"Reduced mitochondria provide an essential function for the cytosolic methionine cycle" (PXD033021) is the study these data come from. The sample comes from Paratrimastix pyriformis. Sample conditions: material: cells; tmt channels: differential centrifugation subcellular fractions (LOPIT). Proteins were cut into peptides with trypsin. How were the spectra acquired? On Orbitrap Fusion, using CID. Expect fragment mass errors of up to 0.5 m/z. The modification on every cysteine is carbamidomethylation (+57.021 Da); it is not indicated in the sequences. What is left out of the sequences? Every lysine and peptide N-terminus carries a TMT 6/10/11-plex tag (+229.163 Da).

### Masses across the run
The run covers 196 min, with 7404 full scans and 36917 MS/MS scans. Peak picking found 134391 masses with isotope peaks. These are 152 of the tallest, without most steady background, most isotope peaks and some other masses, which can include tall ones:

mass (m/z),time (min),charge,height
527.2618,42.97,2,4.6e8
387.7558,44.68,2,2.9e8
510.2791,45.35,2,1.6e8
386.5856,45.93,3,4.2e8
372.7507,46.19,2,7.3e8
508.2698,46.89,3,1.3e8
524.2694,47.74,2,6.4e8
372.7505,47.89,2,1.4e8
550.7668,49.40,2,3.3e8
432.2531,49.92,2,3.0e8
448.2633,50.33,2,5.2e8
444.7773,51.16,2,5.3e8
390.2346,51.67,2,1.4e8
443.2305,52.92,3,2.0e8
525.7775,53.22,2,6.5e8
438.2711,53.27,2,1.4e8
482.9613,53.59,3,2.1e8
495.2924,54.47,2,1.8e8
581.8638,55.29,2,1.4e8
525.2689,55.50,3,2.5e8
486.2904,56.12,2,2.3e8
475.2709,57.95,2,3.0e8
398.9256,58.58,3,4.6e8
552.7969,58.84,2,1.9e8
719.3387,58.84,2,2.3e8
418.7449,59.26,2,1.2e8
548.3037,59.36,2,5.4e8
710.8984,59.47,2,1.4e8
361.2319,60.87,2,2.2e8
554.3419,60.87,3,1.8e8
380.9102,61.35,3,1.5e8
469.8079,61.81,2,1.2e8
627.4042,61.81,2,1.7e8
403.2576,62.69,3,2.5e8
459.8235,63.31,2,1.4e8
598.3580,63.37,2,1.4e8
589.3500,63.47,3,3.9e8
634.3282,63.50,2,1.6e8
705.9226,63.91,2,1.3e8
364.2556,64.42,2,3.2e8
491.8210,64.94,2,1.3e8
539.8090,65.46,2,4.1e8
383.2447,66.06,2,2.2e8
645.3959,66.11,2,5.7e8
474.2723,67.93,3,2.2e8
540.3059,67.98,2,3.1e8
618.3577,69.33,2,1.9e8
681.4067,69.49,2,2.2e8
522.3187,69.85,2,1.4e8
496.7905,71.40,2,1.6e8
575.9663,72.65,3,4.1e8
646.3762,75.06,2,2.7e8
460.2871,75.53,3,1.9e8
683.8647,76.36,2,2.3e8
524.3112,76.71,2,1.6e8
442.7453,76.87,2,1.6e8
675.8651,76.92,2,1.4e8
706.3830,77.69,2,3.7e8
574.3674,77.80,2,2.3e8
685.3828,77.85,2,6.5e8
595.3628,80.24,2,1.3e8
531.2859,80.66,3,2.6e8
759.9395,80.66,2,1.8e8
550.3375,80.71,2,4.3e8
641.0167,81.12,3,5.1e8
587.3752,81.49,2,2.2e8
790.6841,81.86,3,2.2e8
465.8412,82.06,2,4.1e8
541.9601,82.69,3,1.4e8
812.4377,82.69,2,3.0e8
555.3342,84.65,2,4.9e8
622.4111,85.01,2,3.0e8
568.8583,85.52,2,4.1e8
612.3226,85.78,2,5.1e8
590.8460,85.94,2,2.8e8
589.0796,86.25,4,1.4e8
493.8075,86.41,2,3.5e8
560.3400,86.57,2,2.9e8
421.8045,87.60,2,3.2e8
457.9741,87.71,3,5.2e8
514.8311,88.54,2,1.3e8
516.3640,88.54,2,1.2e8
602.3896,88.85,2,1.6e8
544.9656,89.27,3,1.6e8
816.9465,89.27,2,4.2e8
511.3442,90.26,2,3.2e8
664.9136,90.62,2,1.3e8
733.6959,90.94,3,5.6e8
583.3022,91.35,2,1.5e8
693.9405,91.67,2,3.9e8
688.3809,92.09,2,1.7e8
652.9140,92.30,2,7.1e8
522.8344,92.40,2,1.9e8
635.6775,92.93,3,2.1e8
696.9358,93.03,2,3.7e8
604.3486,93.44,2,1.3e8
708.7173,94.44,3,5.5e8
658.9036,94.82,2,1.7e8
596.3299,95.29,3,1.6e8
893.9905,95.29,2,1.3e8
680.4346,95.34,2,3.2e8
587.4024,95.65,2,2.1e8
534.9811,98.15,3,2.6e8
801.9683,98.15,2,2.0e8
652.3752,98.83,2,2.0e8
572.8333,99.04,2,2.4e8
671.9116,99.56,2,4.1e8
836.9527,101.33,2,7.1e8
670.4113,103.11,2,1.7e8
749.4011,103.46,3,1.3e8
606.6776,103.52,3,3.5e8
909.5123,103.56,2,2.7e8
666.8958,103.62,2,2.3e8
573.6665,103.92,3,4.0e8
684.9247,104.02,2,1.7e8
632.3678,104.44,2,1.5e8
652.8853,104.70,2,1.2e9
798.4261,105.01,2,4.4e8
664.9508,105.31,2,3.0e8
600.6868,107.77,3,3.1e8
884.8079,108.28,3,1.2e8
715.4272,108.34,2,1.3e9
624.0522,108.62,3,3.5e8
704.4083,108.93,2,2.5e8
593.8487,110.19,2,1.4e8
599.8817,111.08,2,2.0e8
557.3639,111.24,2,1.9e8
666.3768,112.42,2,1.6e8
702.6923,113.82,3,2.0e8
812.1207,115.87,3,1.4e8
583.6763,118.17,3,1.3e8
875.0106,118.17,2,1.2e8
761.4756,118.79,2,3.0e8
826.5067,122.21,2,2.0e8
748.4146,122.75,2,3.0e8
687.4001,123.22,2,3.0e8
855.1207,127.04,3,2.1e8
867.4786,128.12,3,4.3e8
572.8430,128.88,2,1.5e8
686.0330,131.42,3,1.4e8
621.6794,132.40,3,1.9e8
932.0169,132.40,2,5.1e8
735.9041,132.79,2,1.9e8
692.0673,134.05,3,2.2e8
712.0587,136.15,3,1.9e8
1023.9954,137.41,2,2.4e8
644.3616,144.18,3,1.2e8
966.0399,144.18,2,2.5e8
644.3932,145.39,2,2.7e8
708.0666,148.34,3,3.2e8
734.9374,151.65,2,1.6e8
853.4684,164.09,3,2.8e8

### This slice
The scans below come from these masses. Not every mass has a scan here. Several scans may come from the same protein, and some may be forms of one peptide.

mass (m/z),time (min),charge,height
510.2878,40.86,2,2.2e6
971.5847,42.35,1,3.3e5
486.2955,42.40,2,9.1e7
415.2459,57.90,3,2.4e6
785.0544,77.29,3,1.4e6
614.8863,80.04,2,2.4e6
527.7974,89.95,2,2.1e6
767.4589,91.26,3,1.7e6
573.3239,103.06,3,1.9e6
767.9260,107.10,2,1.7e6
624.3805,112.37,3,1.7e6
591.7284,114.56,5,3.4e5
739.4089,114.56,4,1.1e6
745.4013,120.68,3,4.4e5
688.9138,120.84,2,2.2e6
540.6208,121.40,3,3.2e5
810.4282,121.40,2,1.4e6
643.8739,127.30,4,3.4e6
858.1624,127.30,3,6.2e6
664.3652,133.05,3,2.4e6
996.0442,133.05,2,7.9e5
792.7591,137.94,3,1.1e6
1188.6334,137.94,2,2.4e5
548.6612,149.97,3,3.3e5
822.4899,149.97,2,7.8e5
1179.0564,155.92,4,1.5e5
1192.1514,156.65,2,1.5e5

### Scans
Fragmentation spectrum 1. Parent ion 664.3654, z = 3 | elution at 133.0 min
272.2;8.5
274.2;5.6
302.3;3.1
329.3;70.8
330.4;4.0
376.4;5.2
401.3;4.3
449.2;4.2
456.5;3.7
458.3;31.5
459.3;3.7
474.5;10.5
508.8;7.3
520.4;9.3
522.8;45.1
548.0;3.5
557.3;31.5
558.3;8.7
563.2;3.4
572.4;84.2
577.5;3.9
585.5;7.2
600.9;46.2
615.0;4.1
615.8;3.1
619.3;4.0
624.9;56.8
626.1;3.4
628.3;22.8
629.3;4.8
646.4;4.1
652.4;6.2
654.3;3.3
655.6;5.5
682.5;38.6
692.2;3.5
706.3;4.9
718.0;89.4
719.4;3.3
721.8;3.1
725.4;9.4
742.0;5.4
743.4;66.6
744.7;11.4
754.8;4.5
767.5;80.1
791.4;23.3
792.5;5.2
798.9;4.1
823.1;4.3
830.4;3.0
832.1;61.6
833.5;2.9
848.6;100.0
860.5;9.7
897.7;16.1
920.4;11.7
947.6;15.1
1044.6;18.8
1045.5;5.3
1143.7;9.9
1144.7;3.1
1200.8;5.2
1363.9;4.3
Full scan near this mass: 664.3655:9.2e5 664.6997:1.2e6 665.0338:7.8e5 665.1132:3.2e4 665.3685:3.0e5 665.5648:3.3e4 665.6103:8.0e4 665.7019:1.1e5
Annotated peaks:
272.2	y(2)
329.3	y(3)
458.3	y(4)
557.3	y(5)
628.3	y(6)
791.4	y(7)
848.6	y(8)
947.6	y(9)
474.5	y(9)^2
548.0	y(10)^2
624.9	y(12)^2
456.5	b(2)
585.5	b(3)
743.4	b(5)
897.7	b(7)
1044.6	b(8)
522.8	b(8)^2
1143.7	b(9)
572.4	b(9)^2
1200.8	b(10)
600.9	b(10)^2
1363.9	b(11)
682.5	b(11)^2
718.0	b(12)^2
767.5	b(13)^2
832.1	b(14)^2
860.5	b(15)^2
830.4	y(8)-18
654.3	b(4)-18
725.4	b(5)-18
823.1	b(14)-18^2
459.3	y(4) iso1
558.3	y(5) iso1
629.3	y(6) iso1
792.5	y(7) iso1
1045.5	b(8) iso1
1144.7	b(9) iso1
Likeliest peptide: LLESAPGFVGYAVEGPR (99%)

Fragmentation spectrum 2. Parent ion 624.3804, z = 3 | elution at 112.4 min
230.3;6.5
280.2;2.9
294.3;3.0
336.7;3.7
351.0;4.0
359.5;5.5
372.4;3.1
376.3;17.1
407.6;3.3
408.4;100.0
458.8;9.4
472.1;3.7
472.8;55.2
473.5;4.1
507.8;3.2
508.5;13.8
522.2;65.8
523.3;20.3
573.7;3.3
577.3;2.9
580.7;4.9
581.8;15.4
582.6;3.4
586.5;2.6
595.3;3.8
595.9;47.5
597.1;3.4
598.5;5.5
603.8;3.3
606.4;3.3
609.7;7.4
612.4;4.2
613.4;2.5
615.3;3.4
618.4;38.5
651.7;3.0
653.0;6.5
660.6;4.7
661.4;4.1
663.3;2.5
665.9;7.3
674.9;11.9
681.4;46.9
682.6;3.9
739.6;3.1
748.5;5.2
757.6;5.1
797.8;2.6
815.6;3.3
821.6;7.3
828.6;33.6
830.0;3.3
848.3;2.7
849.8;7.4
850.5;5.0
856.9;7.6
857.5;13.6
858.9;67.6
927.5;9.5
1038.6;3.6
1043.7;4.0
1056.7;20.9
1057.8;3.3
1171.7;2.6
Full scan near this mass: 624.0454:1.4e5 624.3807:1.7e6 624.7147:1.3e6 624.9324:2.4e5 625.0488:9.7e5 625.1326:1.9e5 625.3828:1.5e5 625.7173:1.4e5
Annotated peaks:
376.3	y(1)
523.3	y(2)
681.4	y(4)
828.6	y(5)
927.5	y(6)
1056.7	y(7)
1171.7	y(8)
586.5	y(8)^2
815.6	b(3)
408.4	b(3)^2
472.8	b(4)^2
1043.7	b(5)
522.2	b(5)^2
595.9	b(6)^2
674.9	b(8)^2
748.5	b(9)^2
606.4	y(3)-18
1038.6	y(7)-18
618.4	prec-18^3
1057.8	y(7) iso1
Likeliest peptide: KLDQ[+0.9840]VFGTFK (99%)

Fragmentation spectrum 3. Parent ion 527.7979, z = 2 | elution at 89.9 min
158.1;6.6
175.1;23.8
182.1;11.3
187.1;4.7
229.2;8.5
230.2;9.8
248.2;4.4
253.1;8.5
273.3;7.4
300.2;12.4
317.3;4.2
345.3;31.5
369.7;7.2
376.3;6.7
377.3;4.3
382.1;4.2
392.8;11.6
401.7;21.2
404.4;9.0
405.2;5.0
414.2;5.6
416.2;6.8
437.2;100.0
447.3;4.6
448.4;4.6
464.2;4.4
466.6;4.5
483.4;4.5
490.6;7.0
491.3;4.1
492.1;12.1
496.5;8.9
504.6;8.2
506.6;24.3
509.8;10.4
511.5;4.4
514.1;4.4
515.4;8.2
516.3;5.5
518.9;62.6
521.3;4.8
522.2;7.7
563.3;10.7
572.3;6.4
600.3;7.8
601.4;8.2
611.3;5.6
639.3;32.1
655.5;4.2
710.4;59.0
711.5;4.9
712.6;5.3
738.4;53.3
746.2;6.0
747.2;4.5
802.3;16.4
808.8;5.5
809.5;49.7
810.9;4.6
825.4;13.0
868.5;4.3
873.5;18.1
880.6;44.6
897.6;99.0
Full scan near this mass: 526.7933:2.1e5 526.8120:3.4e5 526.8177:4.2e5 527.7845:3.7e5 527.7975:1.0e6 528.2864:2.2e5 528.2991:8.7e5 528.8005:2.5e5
Annotated peaks:
175.1	y(1)
416.2	y(4)
563.3	y(5)
710.4	y(6)
345.3	b(1)
492.1	b(2)
639.3	b(3)
738.4	b(4)
809.5	b(5)
880.6	b(6)
158.1	y(1)-17
229.2	y(2)-17
300.2	y(3)-17
464.2	a(2)
611.3	a(3)
518.9	prec-18^2
711.5	y(6) iso1
Likeliest peptide: DFFVAAR (99%)

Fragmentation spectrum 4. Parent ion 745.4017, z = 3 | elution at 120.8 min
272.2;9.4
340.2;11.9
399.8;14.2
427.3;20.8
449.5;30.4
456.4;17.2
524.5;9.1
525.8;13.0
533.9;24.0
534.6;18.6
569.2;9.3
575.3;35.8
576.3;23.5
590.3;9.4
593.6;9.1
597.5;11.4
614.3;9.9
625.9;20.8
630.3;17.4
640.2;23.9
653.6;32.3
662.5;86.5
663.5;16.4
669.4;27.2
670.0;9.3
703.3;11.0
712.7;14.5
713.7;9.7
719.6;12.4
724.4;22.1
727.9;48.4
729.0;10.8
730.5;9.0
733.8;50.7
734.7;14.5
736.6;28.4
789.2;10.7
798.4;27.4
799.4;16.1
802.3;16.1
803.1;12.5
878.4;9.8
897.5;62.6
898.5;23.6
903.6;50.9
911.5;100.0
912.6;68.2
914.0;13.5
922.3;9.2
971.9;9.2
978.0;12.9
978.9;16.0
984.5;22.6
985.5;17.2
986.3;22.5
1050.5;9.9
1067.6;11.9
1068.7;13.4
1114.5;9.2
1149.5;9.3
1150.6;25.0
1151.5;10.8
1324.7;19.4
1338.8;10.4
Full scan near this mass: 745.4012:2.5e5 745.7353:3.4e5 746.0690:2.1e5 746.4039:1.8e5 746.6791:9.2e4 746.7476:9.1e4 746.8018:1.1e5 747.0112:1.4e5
Annotated peaks:
272.2	y(5)^2
640.2	y(6)
897.5	y(8)
449.5	y(8)^2
984.5	y(9)
614.3	y(11)^2
662.5	y(12)^2
630.3	b(4)
798.4	b(6)
911.5	b(7)
625.9	b(10)^2
669.4	b(11)^2
986.3	b(17)-18^2
799.4	b(6) iso1
898.5	y(8) iso1
912.6	b(7) iso1
985.5	y(9) iso1
Likeliest peptide: TMPAPALPLESPCPPTVAR (99%)

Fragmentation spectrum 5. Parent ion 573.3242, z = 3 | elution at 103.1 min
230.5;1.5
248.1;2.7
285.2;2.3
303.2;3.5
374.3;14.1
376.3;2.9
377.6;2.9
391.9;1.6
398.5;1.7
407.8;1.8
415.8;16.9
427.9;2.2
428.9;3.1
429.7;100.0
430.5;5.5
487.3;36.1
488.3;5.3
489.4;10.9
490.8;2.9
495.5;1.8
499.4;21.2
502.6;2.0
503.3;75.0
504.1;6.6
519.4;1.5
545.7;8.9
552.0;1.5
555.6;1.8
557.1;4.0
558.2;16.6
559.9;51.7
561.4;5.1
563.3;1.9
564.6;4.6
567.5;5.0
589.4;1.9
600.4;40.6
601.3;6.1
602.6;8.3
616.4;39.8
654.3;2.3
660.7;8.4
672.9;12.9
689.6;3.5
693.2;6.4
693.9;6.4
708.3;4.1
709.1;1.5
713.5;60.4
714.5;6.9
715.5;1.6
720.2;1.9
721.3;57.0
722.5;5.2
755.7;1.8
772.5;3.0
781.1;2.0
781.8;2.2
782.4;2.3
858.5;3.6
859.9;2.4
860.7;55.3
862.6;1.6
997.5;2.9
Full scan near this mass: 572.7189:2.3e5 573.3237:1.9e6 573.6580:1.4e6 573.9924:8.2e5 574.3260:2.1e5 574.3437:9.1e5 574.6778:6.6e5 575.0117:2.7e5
Annotated peaks:
303.2	y(2)
374.3	y(3)
600.4	y(5)
713.5	y(6)
860.7	y(7)
997.5	y(8)
499.4	y(8)^2
558.2	b(4)
721.3	b(5)
858.5	b(6)
429.7	b(6)^2
503.3	b(7)^2
559.9	b(8)^2
672.9	b(10)^2
772.5	b(12)^2
285.2	y(2)-18
487.3	y(4) or b(3)
616.4	y(10)^2 or b(9)^2
601.3	y(5) iso1
714.5	y(6) iso1
722.5	b(5) iso1
Likeliest peptide: GAEAYHFLILAQR (99%)

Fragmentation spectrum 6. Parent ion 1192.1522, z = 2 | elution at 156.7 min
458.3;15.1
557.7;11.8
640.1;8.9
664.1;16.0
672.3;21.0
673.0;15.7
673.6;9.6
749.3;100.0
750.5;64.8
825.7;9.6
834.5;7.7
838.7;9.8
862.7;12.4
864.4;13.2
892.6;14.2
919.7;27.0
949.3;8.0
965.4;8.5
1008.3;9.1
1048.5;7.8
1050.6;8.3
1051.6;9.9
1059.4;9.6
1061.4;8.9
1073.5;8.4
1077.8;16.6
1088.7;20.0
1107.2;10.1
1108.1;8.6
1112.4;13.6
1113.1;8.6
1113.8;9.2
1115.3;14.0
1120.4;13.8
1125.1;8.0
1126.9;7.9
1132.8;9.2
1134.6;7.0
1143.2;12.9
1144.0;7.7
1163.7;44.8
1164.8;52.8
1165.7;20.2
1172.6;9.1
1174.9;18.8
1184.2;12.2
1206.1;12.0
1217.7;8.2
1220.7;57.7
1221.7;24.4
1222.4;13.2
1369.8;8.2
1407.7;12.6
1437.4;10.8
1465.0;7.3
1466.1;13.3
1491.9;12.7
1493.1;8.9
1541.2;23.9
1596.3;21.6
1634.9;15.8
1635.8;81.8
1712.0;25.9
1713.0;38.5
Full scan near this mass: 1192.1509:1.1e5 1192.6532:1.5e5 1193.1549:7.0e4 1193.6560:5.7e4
Annotated peaks:
749.3	y(4)
1163.7	y(8)
1491.9	y(12)
1712.0	y(14)
458.3	b(2)
672.3	b(4)
892.6	b(6)
1050.6	b(8)
1220.7	b(10)
1634.9	b(14)
1221.7	b(10) iso1
1493.1	y(12) iso1
Likeliest peptide: VEVDGYGTGLPFGIPFEK (99%)

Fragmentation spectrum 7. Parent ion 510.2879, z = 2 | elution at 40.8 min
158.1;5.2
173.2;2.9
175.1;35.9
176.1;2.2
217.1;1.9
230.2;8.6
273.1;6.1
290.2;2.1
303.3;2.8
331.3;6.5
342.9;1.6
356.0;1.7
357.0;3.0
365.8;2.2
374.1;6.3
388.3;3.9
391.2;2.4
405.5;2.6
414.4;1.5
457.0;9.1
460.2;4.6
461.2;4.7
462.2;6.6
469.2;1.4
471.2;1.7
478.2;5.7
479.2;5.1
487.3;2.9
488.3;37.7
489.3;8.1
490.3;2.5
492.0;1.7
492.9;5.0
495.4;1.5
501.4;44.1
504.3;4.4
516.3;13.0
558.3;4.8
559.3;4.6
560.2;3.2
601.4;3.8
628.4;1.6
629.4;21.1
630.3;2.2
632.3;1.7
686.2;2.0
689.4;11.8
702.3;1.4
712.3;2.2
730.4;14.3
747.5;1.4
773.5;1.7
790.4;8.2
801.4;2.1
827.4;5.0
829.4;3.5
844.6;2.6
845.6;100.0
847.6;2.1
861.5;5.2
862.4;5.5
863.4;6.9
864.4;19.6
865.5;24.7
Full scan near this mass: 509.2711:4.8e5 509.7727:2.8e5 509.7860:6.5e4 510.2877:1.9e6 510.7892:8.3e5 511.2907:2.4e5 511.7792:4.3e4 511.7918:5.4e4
Annotated peaks:
175.1	y(1)
290.2	y(2)
391.2	y(3)
504.3	y(4)
689.4	y(6)
331.3	b(1)
388.3	b(2)
516.3	b(3)
629.4	b(4)
730.4	b(5)
845.6	b(6)
158.1	y(1)-17
273.1	y(2)-17
487.3	y(4)-17
827.4	b(6)-18
303.3	a(1)
488.3	a(3)
601.4	a(4)
501.4	prec-18^2
630.3	b(4) iso1
Likeliest peptide: TGQLTDR (99%)

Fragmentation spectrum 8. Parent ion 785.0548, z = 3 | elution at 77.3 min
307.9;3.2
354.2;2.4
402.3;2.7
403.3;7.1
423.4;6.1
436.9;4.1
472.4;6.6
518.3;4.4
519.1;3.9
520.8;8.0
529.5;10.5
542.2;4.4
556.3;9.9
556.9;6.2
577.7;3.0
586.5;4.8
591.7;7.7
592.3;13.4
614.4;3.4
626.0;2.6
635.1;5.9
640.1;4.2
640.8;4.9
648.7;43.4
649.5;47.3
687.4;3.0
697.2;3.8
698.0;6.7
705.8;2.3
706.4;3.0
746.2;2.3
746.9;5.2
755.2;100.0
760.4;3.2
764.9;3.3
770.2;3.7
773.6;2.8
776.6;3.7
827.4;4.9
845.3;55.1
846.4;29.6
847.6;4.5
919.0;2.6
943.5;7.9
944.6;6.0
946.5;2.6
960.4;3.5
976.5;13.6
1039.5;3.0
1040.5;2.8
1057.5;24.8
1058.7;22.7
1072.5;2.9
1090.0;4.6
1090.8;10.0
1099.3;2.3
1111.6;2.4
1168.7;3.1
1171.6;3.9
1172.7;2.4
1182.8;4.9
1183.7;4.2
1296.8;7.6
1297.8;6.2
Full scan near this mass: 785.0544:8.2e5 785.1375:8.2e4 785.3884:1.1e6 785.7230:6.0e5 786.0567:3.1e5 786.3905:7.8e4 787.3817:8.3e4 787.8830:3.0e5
Annotated peaks:
403.3	y(3)
518.3	y(4)
845.3	y(7)
960.4	y(8)
1057.5	y(9)
529.5	y(9)^2
1171.6	y(10)
614.4	b(3)
943.5	b(6)
1111.6	b(8)
556.3	b(8)^2
1182.8	b(9)
1296.8	b(10)
648.7	b(10)^2
755.2	b(12)^2
976.5	b(16)^2
1039.5	y(9)-18
846.4	y(7) iso1
944.6	b(6) iso1
1172.7	y(10) iso1
1183.7	b(9) iso1
1297.8	b(10) iso1
Likeliest peptide: LRDEEAPAANPDPTEDLDR (99%)

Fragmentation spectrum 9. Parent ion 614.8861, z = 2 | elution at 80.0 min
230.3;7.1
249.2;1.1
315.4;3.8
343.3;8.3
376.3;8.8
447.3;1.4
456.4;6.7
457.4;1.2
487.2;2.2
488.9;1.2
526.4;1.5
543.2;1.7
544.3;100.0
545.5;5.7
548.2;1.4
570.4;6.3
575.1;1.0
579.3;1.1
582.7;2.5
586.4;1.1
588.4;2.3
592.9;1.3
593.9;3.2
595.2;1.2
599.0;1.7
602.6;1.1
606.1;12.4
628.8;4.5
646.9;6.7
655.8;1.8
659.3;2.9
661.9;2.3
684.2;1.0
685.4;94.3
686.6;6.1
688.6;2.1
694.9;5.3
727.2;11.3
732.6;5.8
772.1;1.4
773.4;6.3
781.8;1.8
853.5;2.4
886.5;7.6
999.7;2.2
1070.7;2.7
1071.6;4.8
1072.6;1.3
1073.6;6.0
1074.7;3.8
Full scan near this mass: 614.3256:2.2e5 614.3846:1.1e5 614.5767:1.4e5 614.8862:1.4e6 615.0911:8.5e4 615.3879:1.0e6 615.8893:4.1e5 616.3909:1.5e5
Annotated peaks:
376.3	y(1)
447.3	y(2)
544.3	y(3)
659.3	y(4)
773.4	y(5)
886.5	y(6)
343.3	b(1)
456.4	b(2)
570.4	b(3)
685.4	b(4)
853.5	b(6)
315.4	a(1)
606.1	prec-18^2
457.4	b(2) iso1
686.6	b(4) iso1
Likeliest peptide: LLNDPAK (95%)

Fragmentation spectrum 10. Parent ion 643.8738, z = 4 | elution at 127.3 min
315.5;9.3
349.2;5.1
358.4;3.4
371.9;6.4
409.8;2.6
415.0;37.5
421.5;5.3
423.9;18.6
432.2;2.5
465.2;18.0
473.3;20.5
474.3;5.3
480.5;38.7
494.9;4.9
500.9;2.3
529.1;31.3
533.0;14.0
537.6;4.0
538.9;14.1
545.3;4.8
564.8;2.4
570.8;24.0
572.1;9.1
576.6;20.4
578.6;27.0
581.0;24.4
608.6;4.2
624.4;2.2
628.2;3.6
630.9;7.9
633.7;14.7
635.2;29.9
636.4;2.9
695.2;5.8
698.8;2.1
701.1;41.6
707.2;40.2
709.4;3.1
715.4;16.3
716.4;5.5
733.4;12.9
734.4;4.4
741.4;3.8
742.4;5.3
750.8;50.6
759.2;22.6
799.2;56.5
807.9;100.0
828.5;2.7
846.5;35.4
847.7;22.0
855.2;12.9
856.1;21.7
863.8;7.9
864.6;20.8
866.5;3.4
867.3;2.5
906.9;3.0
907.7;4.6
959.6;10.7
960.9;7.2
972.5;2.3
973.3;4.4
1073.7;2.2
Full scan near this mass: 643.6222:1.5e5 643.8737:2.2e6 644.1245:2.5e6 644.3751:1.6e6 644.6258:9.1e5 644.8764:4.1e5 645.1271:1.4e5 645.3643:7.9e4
Annotated peaks:
473.3	y(2)
315.5	y(3)^2
742.4	y(4)
529.1	y(7)^2
578.6	y(8)^2
707.2	y(10)^2
750.8	y(11)^2
807.9	y(12)^2
538.9	y(12)^3
576.6	y(13)^3
432.2	b(2)
545.3	b(3)
733.4	b(5)
846.5	b(6)
423.9	b(6)^2
959.6	b(7)
480.5	b(7)^2
1073.7	b(8)
581.0	b(9)^2
709.4	b(11)^2
759.2	b(12)^2
866.5	b(14)^2
972.5	b(16)^2
855.2	y(13)-18^2
715.4	b(5)-18
828.5	b(6)-18
572.1	b(9)-18^2
474.3	y(2) iso1
716.4	b(5)-18 iso1
734.4	b(5) iso1
Likeliest peptide: SDITSIINSEQVQSVLRPK (99%)

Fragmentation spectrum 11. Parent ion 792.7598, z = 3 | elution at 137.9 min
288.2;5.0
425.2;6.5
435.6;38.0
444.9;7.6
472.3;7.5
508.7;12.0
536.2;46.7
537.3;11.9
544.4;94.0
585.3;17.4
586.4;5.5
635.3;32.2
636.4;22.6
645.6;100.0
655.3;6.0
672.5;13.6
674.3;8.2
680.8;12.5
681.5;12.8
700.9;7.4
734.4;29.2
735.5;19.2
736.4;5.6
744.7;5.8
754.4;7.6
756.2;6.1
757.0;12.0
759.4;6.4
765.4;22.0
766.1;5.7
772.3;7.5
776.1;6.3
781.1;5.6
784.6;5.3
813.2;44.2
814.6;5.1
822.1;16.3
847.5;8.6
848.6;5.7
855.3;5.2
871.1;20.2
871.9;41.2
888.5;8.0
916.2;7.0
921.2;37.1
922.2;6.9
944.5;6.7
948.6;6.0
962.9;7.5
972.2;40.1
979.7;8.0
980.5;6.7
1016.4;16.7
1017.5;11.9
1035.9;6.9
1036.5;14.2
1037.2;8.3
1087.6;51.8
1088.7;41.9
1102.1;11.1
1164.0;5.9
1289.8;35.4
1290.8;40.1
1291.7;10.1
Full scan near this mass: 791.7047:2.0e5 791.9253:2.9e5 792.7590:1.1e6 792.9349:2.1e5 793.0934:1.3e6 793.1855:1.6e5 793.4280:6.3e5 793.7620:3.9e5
Annotated peaks:
288.2	y(2)
536.2	y(4)
635.3	y(5)
734.4	y(6)
847.5	y(7)
948.6	y(8)
1289.8	y(11)
645.6	y(11)^2
680.8	y(12)^2
472.3	b(2)
585.3	b(3)
759.4	b(5)
888.5	b(6)
1016.4	b(7)
508.7	b(7)^2
1087.6	b(8)
544.4	b(8)^2
765.4	b(12)^2
822.1	b(13)^2
871.9	b(14)^2
921.2	b(15)^2
1102.1	b(18)^2
655.3	b(4)-17
813.2	b(13)-18^2
1036.5	b(17)-18^2 or b(17)-17^2
537.3	y(4) iso1
586.4	b(3) iso1
848.6	y(7) iso1
1017.5	b(7) iso1
1088.7	b(8) iso1
Likeliest peptide: NQLSSEQAPDETLVVTFLR (99%)

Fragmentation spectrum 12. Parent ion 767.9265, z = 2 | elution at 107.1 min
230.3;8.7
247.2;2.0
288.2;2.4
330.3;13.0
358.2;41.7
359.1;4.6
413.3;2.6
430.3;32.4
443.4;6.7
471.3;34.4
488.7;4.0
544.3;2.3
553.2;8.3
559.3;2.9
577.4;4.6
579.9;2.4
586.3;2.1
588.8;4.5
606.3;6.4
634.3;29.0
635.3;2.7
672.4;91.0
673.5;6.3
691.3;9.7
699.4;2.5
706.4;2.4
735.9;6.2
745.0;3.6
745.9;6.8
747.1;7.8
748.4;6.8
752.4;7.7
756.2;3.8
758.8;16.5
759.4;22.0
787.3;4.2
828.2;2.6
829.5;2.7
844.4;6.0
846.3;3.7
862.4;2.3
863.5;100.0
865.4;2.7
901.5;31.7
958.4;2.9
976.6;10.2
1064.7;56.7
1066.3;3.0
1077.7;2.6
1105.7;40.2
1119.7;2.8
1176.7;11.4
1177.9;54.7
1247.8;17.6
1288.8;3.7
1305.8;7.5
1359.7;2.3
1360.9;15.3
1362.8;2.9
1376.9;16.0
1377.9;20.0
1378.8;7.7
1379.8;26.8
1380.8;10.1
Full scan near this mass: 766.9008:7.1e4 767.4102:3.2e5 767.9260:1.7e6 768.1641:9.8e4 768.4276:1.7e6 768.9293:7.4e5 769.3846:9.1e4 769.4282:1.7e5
Annotated peaks:
288.2	y(2)
430.3	y(4)
559.3	y(5)
672.4	y(6)
787.3	y(7)
844.4	y(8)
901.5	y(9)
1064.7	y(10)
1177.9	y(11)
358.2	b(1)
471.3	b(2)
634.3	b(3)
691.3	b(4)
748.4	b(5)
863.5	b(6)
976.6	b(7)
1105.7	b(8)
1176.7	b(9)
1247.8	b(10)
1360.9	b(11)
413.3	y(4)-17
958.4	b(7)-18
330.3	a(1)
443.4	a(2)
606.3	a(3)
1077.7	a(8)
758.8	prec-18^2
635.3	b(3) iso1
Likeliest peptide: QLYGGDLEAALR (99%)

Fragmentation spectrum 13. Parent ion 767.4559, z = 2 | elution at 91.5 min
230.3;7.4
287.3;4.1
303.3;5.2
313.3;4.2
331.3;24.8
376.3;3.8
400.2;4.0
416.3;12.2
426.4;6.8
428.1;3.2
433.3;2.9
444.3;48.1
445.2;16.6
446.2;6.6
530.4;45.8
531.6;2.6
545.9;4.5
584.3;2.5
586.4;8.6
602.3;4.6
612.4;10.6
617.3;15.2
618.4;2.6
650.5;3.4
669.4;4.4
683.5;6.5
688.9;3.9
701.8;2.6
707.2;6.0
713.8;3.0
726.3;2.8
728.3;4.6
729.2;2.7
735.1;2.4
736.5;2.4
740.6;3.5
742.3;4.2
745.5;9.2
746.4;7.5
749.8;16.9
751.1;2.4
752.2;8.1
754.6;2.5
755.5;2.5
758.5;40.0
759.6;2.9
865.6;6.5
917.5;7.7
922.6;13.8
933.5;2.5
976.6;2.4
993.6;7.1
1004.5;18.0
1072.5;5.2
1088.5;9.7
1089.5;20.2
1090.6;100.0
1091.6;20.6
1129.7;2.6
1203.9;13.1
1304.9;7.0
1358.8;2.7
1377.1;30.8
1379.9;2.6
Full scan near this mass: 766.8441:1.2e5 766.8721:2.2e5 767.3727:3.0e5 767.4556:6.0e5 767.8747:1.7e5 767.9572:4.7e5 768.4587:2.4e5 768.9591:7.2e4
Annotated peaks:
376.3	y(1)
433.3	y(2)
530.4	y(3)
617.3	y(4)
865.6	y(6)
922.6	y(7)
993.6	y(8)
1090.6	y(9)
545.9	y(9)^2
1203.9	y(10)
331.3	b(1)
444.3	b(2)
612.4	b(4)
669.4	b(5)
917.5	b(7)
1004.5	b(8)
1072.5	y(9)-18
426.4	b(2)-18
303.3	a(1)
584.3	a(4)
416.3	a(2) or y(2)-17
758.5	prec-18^2
445.2	b(2) iso1
618.4	y(4) iso1
1091.6	y(9) iso1
Likeliest peptide: TLPAGTFSPGK (99%)

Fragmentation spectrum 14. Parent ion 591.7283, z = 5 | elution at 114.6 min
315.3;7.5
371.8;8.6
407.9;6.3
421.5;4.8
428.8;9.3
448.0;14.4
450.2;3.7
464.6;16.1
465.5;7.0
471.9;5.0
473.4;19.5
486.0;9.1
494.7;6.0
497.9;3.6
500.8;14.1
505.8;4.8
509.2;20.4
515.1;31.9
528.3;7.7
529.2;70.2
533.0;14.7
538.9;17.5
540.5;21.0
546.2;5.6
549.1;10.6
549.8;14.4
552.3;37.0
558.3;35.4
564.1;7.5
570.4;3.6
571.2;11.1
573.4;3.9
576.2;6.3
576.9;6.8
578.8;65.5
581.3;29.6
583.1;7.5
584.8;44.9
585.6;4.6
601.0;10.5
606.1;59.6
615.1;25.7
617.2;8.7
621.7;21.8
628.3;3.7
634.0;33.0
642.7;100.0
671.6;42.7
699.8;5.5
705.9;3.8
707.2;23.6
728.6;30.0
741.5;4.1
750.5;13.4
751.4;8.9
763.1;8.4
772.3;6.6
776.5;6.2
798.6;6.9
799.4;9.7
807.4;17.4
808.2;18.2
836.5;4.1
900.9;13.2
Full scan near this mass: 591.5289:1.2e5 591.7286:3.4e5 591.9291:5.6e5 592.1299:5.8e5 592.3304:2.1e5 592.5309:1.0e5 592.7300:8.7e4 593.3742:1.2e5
Against scan 10, the neutral mass is about 382.14 Da heavier. The peaks in common include scan 10's y(2), y(7)^2, y(10)^2, y(11)^2, y(12)^2 and y(12)^3. Shifted by that mass, divided by the ion's charge: scan 10's b(6)^2 to 615.1 (b(9)^2 here), b(7)^2 to 671.6 (b(10)^2 here), b(11)^2 to 900.9 (b(14)^2 here).
Annotated peaks:
473.4	y(2)
371.8	y(4)^2
529.2	y(7)^2
707.2	y(10)^2
750.5	y(11)^2
500.8	y(11)^3
807.4	y(12)^2
538.9	y(12)^3
515.1	b(7)^2
558.3	b(8)^2
615.1	b(9)^2
671.6	b(10)^2
728.6	b(11)^2
836.5	b(13)^2
900.9	b(14)^2
763.1	b(12)-18^2
Likeliest peptide: MHNSDITSIINSEQVQSVLRPK (99%)

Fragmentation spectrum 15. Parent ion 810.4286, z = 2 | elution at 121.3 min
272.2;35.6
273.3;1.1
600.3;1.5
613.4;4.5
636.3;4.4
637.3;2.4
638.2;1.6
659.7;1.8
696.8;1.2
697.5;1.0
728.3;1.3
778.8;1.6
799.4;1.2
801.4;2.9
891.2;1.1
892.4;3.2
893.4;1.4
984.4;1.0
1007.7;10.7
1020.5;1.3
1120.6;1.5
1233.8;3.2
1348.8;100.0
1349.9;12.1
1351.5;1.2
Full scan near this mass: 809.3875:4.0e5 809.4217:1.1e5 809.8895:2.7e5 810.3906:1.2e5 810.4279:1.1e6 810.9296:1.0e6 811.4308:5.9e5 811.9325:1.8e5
Annotated peaks:
272.2	y(2)
613.4	y(5)
892.4	b(5)
1007.7	b(6)
1120.6	b(7)
1233.8	b(8)
1348.8	b(9)
801.4	prec-18^2
893.4	b(5) iso1
1349.9	b(9) iso1
Likeliest peptide: LQEYEDLIDPR (99%)

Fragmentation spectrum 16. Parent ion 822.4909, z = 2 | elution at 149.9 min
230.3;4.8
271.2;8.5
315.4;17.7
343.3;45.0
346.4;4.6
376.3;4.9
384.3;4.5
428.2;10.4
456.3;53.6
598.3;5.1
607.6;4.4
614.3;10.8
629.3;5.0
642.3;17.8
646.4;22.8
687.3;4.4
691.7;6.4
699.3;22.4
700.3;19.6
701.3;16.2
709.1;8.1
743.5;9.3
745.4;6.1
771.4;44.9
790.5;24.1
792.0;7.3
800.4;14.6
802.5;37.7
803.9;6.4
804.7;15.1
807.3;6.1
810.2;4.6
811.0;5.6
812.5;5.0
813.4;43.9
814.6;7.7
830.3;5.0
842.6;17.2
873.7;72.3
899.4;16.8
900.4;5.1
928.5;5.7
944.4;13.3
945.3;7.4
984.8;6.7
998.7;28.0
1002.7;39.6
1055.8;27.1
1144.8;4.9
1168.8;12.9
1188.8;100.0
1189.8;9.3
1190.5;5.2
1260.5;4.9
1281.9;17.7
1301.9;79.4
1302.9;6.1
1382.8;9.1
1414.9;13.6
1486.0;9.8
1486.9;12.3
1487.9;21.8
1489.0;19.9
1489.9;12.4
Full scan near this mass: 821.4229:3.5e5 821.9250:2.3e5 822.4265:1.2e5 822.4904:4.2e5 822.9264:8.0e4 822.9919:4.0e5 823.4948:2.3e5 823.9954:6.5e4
Annotated peaks:
646.4	y(6)
745.4	y(7)
802.5	y(8)
873.7	y(9)
1002.7	y(10)
1188.8	y(11)
1301.9	y(12)
343.3	b(1)
456.3	b(2)
771.4	b(4)
842.6	b(5)
899.4	b(6)
998.7	b(7)
1055.8	b(8)
1168.8	b(9)
1281.9	b(10)
1382.8	b(11)
346.4	y(3)-17
984.8	y(10)-18
315.4	a(1)
614.3	a(3)
743.5	a(4)
428.2	a(2) or y(9)-18^2
813.4	prec-18^2
900.4	b(6) iso1
1189.8	y(11) iso1
1302.9	y(12) iso1
Likeliest peptide: LIWEAGVGLLTSR (99%)

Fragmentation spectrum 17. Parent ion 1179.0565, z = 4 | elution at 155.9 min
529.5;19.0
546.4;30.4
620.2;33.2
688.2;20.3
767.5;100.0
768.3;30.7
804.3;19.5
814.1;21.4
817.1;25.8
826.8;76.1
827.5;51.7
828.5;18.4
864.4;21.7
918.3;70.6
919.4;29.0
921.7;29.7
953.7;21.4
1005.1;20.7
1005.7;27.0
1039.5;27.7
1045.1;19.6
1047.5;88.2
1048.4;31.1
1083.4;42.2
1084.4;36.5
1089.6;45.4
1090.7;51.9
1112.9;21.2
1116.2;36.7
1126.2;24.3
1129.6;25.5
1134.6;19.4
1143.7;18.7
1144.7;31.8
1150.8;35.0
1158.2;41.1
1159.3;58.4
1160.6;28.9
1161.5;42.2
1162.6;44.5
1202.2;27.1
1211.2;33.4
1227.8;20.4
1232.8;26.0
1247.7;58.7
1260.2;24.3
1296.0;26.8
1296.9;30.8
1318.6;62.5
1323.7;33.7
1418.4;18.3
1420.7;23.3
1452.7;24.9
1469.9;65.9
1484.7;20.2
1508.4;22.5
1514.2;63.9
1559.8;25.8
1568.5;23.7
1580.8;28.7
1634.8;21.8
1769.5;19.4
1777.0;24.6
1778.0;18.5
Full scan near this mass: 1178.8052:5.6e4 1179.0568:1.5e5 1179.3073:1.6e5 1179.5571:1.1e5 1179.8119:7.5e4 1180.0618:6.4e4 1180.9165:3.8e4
Annotated peaks:
546.4	y(4)
804.3	y(6)
918.3	y(7)
1047.5	y(8)
1247.7	y(10)
1318.6	y(11)
1296.0	y(22)^2
1777.0	y(30)^2
767.5	b(4)
864.4	b(5)
1089.6	b(7)
1160.6	b(8)
1323.7	b(9)
1452.7	b(10)
1580.8	b(11)
1005.1	b(15)^2
1143.7	b(8)-17
1634.8	b(12)-17
768.3	b(4) iso1
919.4	y(7) iso1
1048.4	y(8) iso1
Likeliest peptide: IYNFPPQAYEQALDELQTSDQQQSQLEAAEENEEELER picked at isotope +1 (85%)

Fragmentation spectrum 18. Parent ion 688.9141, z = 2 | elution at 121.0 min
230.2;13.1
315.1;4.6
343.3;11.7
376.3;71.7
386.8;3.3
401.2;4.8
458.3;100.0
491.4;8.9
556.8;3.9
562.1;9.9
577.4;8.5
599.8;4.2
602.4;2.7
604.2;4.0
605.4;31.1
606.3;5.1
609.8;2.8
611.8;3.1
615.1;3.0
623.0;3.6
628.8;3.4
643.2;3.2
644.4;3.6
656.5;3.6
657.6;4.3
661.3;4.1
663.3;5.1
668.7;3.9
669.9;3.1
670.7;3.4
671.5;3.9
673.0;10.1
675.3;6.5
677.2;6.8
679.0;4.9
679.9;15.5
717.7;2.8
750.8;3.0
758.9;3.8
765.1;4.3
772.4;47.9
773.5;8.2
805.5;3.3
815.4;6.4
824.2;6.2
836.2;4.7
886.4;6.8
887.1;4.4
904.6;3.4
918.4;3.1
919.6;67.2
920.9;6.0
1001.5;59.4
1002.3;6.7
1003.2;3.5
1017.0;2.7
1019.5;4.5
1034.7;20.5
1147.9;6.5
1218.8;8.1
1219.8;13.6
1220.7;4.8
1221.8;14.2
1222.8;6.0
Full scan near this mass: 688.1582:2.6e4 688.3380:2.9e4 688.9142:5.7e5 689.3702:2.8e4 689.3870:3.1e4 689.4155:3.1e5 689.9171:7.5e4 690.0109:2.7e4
Annotated peaks:
376.3	y(1)
491.4	y(2)
562.1	y(3)
675.3	y(4)
772.4	y(5)
386.8	y(5)^2
919.6	y(6)
1034.7	y(7)
343.3	b(1)
458.3	b(2)
605.4	b(3)
815.4	b(5)
886.4	b(6)
1001.5	b(7)
315.1	a(1)
577.4	a(3)
679.9	prec-18^2
606.3	b(3) iso1
773.5	y(5) iso1
1002.3	b(7) iso1
Likeliest peptide: LDFPLADK (99%)

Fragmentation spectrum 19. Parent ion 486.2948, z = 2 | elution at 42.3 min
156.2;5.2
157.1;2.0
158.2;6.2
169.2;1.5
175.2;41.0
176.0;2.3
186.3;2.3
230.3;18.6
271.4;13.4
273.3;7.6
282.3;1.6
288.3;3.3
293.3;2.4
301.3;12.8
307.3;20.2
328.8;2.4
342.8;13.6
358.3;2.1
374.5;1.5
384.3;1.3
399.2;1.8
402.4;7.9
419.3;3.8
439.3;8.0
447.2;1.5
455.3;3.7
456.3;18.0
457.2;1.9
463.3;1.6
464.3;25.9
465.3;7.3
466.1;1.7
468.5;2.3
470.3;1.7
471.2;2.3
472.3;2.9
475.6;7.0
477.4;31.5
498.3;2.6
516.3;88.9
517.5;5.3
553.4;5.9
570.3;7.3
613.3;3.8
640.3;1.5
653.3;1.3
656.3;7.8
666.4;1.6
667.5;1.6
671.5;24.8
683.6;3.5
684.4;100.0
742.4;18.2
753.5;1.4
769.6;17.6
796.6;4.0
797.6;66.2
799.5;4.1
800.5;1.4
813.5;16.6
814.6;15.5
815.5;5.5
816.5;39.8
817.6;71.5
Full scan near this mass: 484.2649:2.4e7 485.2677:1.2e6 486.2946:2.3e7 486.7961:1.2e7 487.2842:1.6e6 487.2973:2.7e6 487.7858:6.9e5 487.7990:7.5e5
Annotated peaks:
175.2	y(1)
288.3	y(2)
456.3	y(4)
671.5	y(6)
301.3	b(1)
402.4	b(2)
516.3	b(3)
613.3	b(4)
684.4	b(5)
797.6	b(6)
158.2	y(1)-17
271.4	y(2)-17
439.3	y(4)-17
553.4	y(5)-17
498.3	b(3)-18
273.3	a(1)
769.6	a(6)
477.4	prec-18^2
457.2	y(4) iso1
517.5	b(3) iso1
Likeliest peptide: ATNPAIR (95%)

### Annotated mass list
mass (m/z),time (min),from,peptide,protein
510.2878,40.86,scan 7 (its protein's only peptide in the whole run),TGQLTDR,Protein MAK16 homolog (A0ABQ8URN0) (rests on one peptide)
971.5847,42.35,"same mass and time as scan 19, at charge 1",ATNPAIR,60S ribosomal protein L4-B (A0ABQ8UQ40)
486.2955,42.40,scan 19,ATNPAIR,60S ribosomal protein L4-B (A0ABQ8UQ40)
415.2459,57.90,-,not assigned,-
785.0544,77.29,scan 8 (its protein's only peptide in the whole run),LRDEEAPAANPDPTEDLDR,Ap4A phosphorylase II (A0ABQ8URV1) (rests on one peptide)
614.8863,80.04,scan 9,LLNDPAK,WD40 repeat protein (A0ABQ8UMS2)
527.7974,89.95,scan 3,DFFVAAR,At4g15545-like C-terminal domain-containing protein (A0ABQ8URG9)
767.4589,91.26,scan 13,TLPAGTFSPGK,At4g15545-like C-terminal domain-containing protein (A0ABQ8URG9)
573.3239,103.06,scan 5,GAEAYHFLILAQR,WD40 repeat protein (A0ABQ8UMS2)
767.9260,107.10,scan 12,QLYGGDLEAALR,WD40 repeat protein (A0ABQ8UMS2)
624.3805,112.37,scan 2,KLDQ[+0.9840]VFGTFK,60S ribosomal protein L4-B (A0ABQ8UQ40)
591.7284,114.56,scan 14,MHNSDITSIINSEQVQSVLRPK,60S ribosomal protein L4-B (A0ABQ8UQ40)
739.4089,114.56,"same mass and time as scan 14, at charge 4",MHNSDITSIINSEQVQSVLRPK,60S ribosomal protein L4-B (A0ABQ8UQ40)
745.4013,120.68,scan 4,TMPAPALPLESPCPPTVAR,tRNA (guanine(10)-N(2))-methyltransferase (A0ABQ8UIU2)
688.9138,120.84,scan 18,LDFPLADK,WD40 repeat protein (A0ABQ8UMS2)
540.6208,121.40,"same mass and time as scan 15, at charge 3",LQEYEDLIDPR,WD40 repeat protein (A0ABQ8UMS2)
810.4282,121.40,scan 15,LQEYEDLIDPR,WD40 repeat protein (A0ABQ8UMS2)
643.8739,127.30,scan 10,SDITSIINSEQVQSVLRPK,60S ribosomal protein L4-B (A0ABQ8UQ40)
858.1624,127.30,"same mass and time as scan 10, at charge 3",SDITSIINSEQVQSVLRPK,60S ribosomal protein L4-B (A0ABQ8UQ40)
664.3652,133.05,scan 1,LLESAPGFVGYAVEGPR,Uncharacterized protein (A0ABQ8URD0)
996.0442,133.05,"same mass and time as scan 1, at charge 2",LLESAPGFVGYAVEGPR,Uncharacterized protein (A0ABQ8URD0)
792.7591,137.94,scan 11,NQLSSEQAPDETLVVTFLR,Uncharacterized protein (A0ABQ8URD0)
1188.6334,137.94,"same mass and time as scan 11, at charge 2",NQLSSEQAPDETLVVTFLR,Uncharacterized protein (A0ABQ8URD0)
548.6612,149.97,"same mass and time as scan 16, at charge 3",LIWEAGVGLLTSR,Uncharacterized protein (A0ABQ8URD0)
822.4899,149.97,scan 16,LIWEAGVGLLTSR,Uncharacterized protein (A0ABQ8URD0)
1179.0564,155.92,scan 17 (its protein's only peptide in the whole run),IYNFPPQAYEQALDELQTSDQQQSQLEAAEENEEELER picked at isotope +1,Protein MAK16 homolog (A0ABQ8URN0) (rests on one peptide)
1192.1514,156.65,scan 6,VEVDGYGTGLPFGIPFEK,tRNA (guanine(10)-N(2))-methyltransferase (A0ABQ8UIU2)

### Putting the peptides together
- Scans 1, 11 and 16: 3 peptides of Uncharacterized protein (PAPYR_1825, A0ABQ8URD0). These scans cover residues 205-217, 383-399 and 688-706 of its 765 residues.
- Scans 2, 10, 14 and 19: 4 peptides of 60S ribosomal protein L4-B (PAPYR_3199, A0ABQ8UQ40). These scans cover residues 845-854, 870-891 and 893-899 of its 936 residues.
- Scans 3 and 13: 2 peptides of At4g15545-like C-terminal domain-containing protein (PAPYR_2769, A0ABQ8URG9). These scans cover residues 163-173 and 271-277 of its 340 residues.
- Scans 4 and 6: 2 peptides of tRNA (guanine(10)-N(2))-methyltransferase (PAPYR_4948, A0ABQ8UIU2). These scans cover residues 109-126 and 461-479 of its 590 residues.
- Scans 5, 9, 12, 15 and 18: 5 peptides of WD40 repeat protein (PAPYR_4165, A0ABQ8UMS2). These scans cover residues 259-266, 285-291, 656-680 and 685-695 of its 827 residues.
- Scans 7 and 17: 2 peptides of Protein MAK16 homolog (PAPYR_2647, A0ABQ8URN0). These scans cover residues 176-220 of its 232 residues.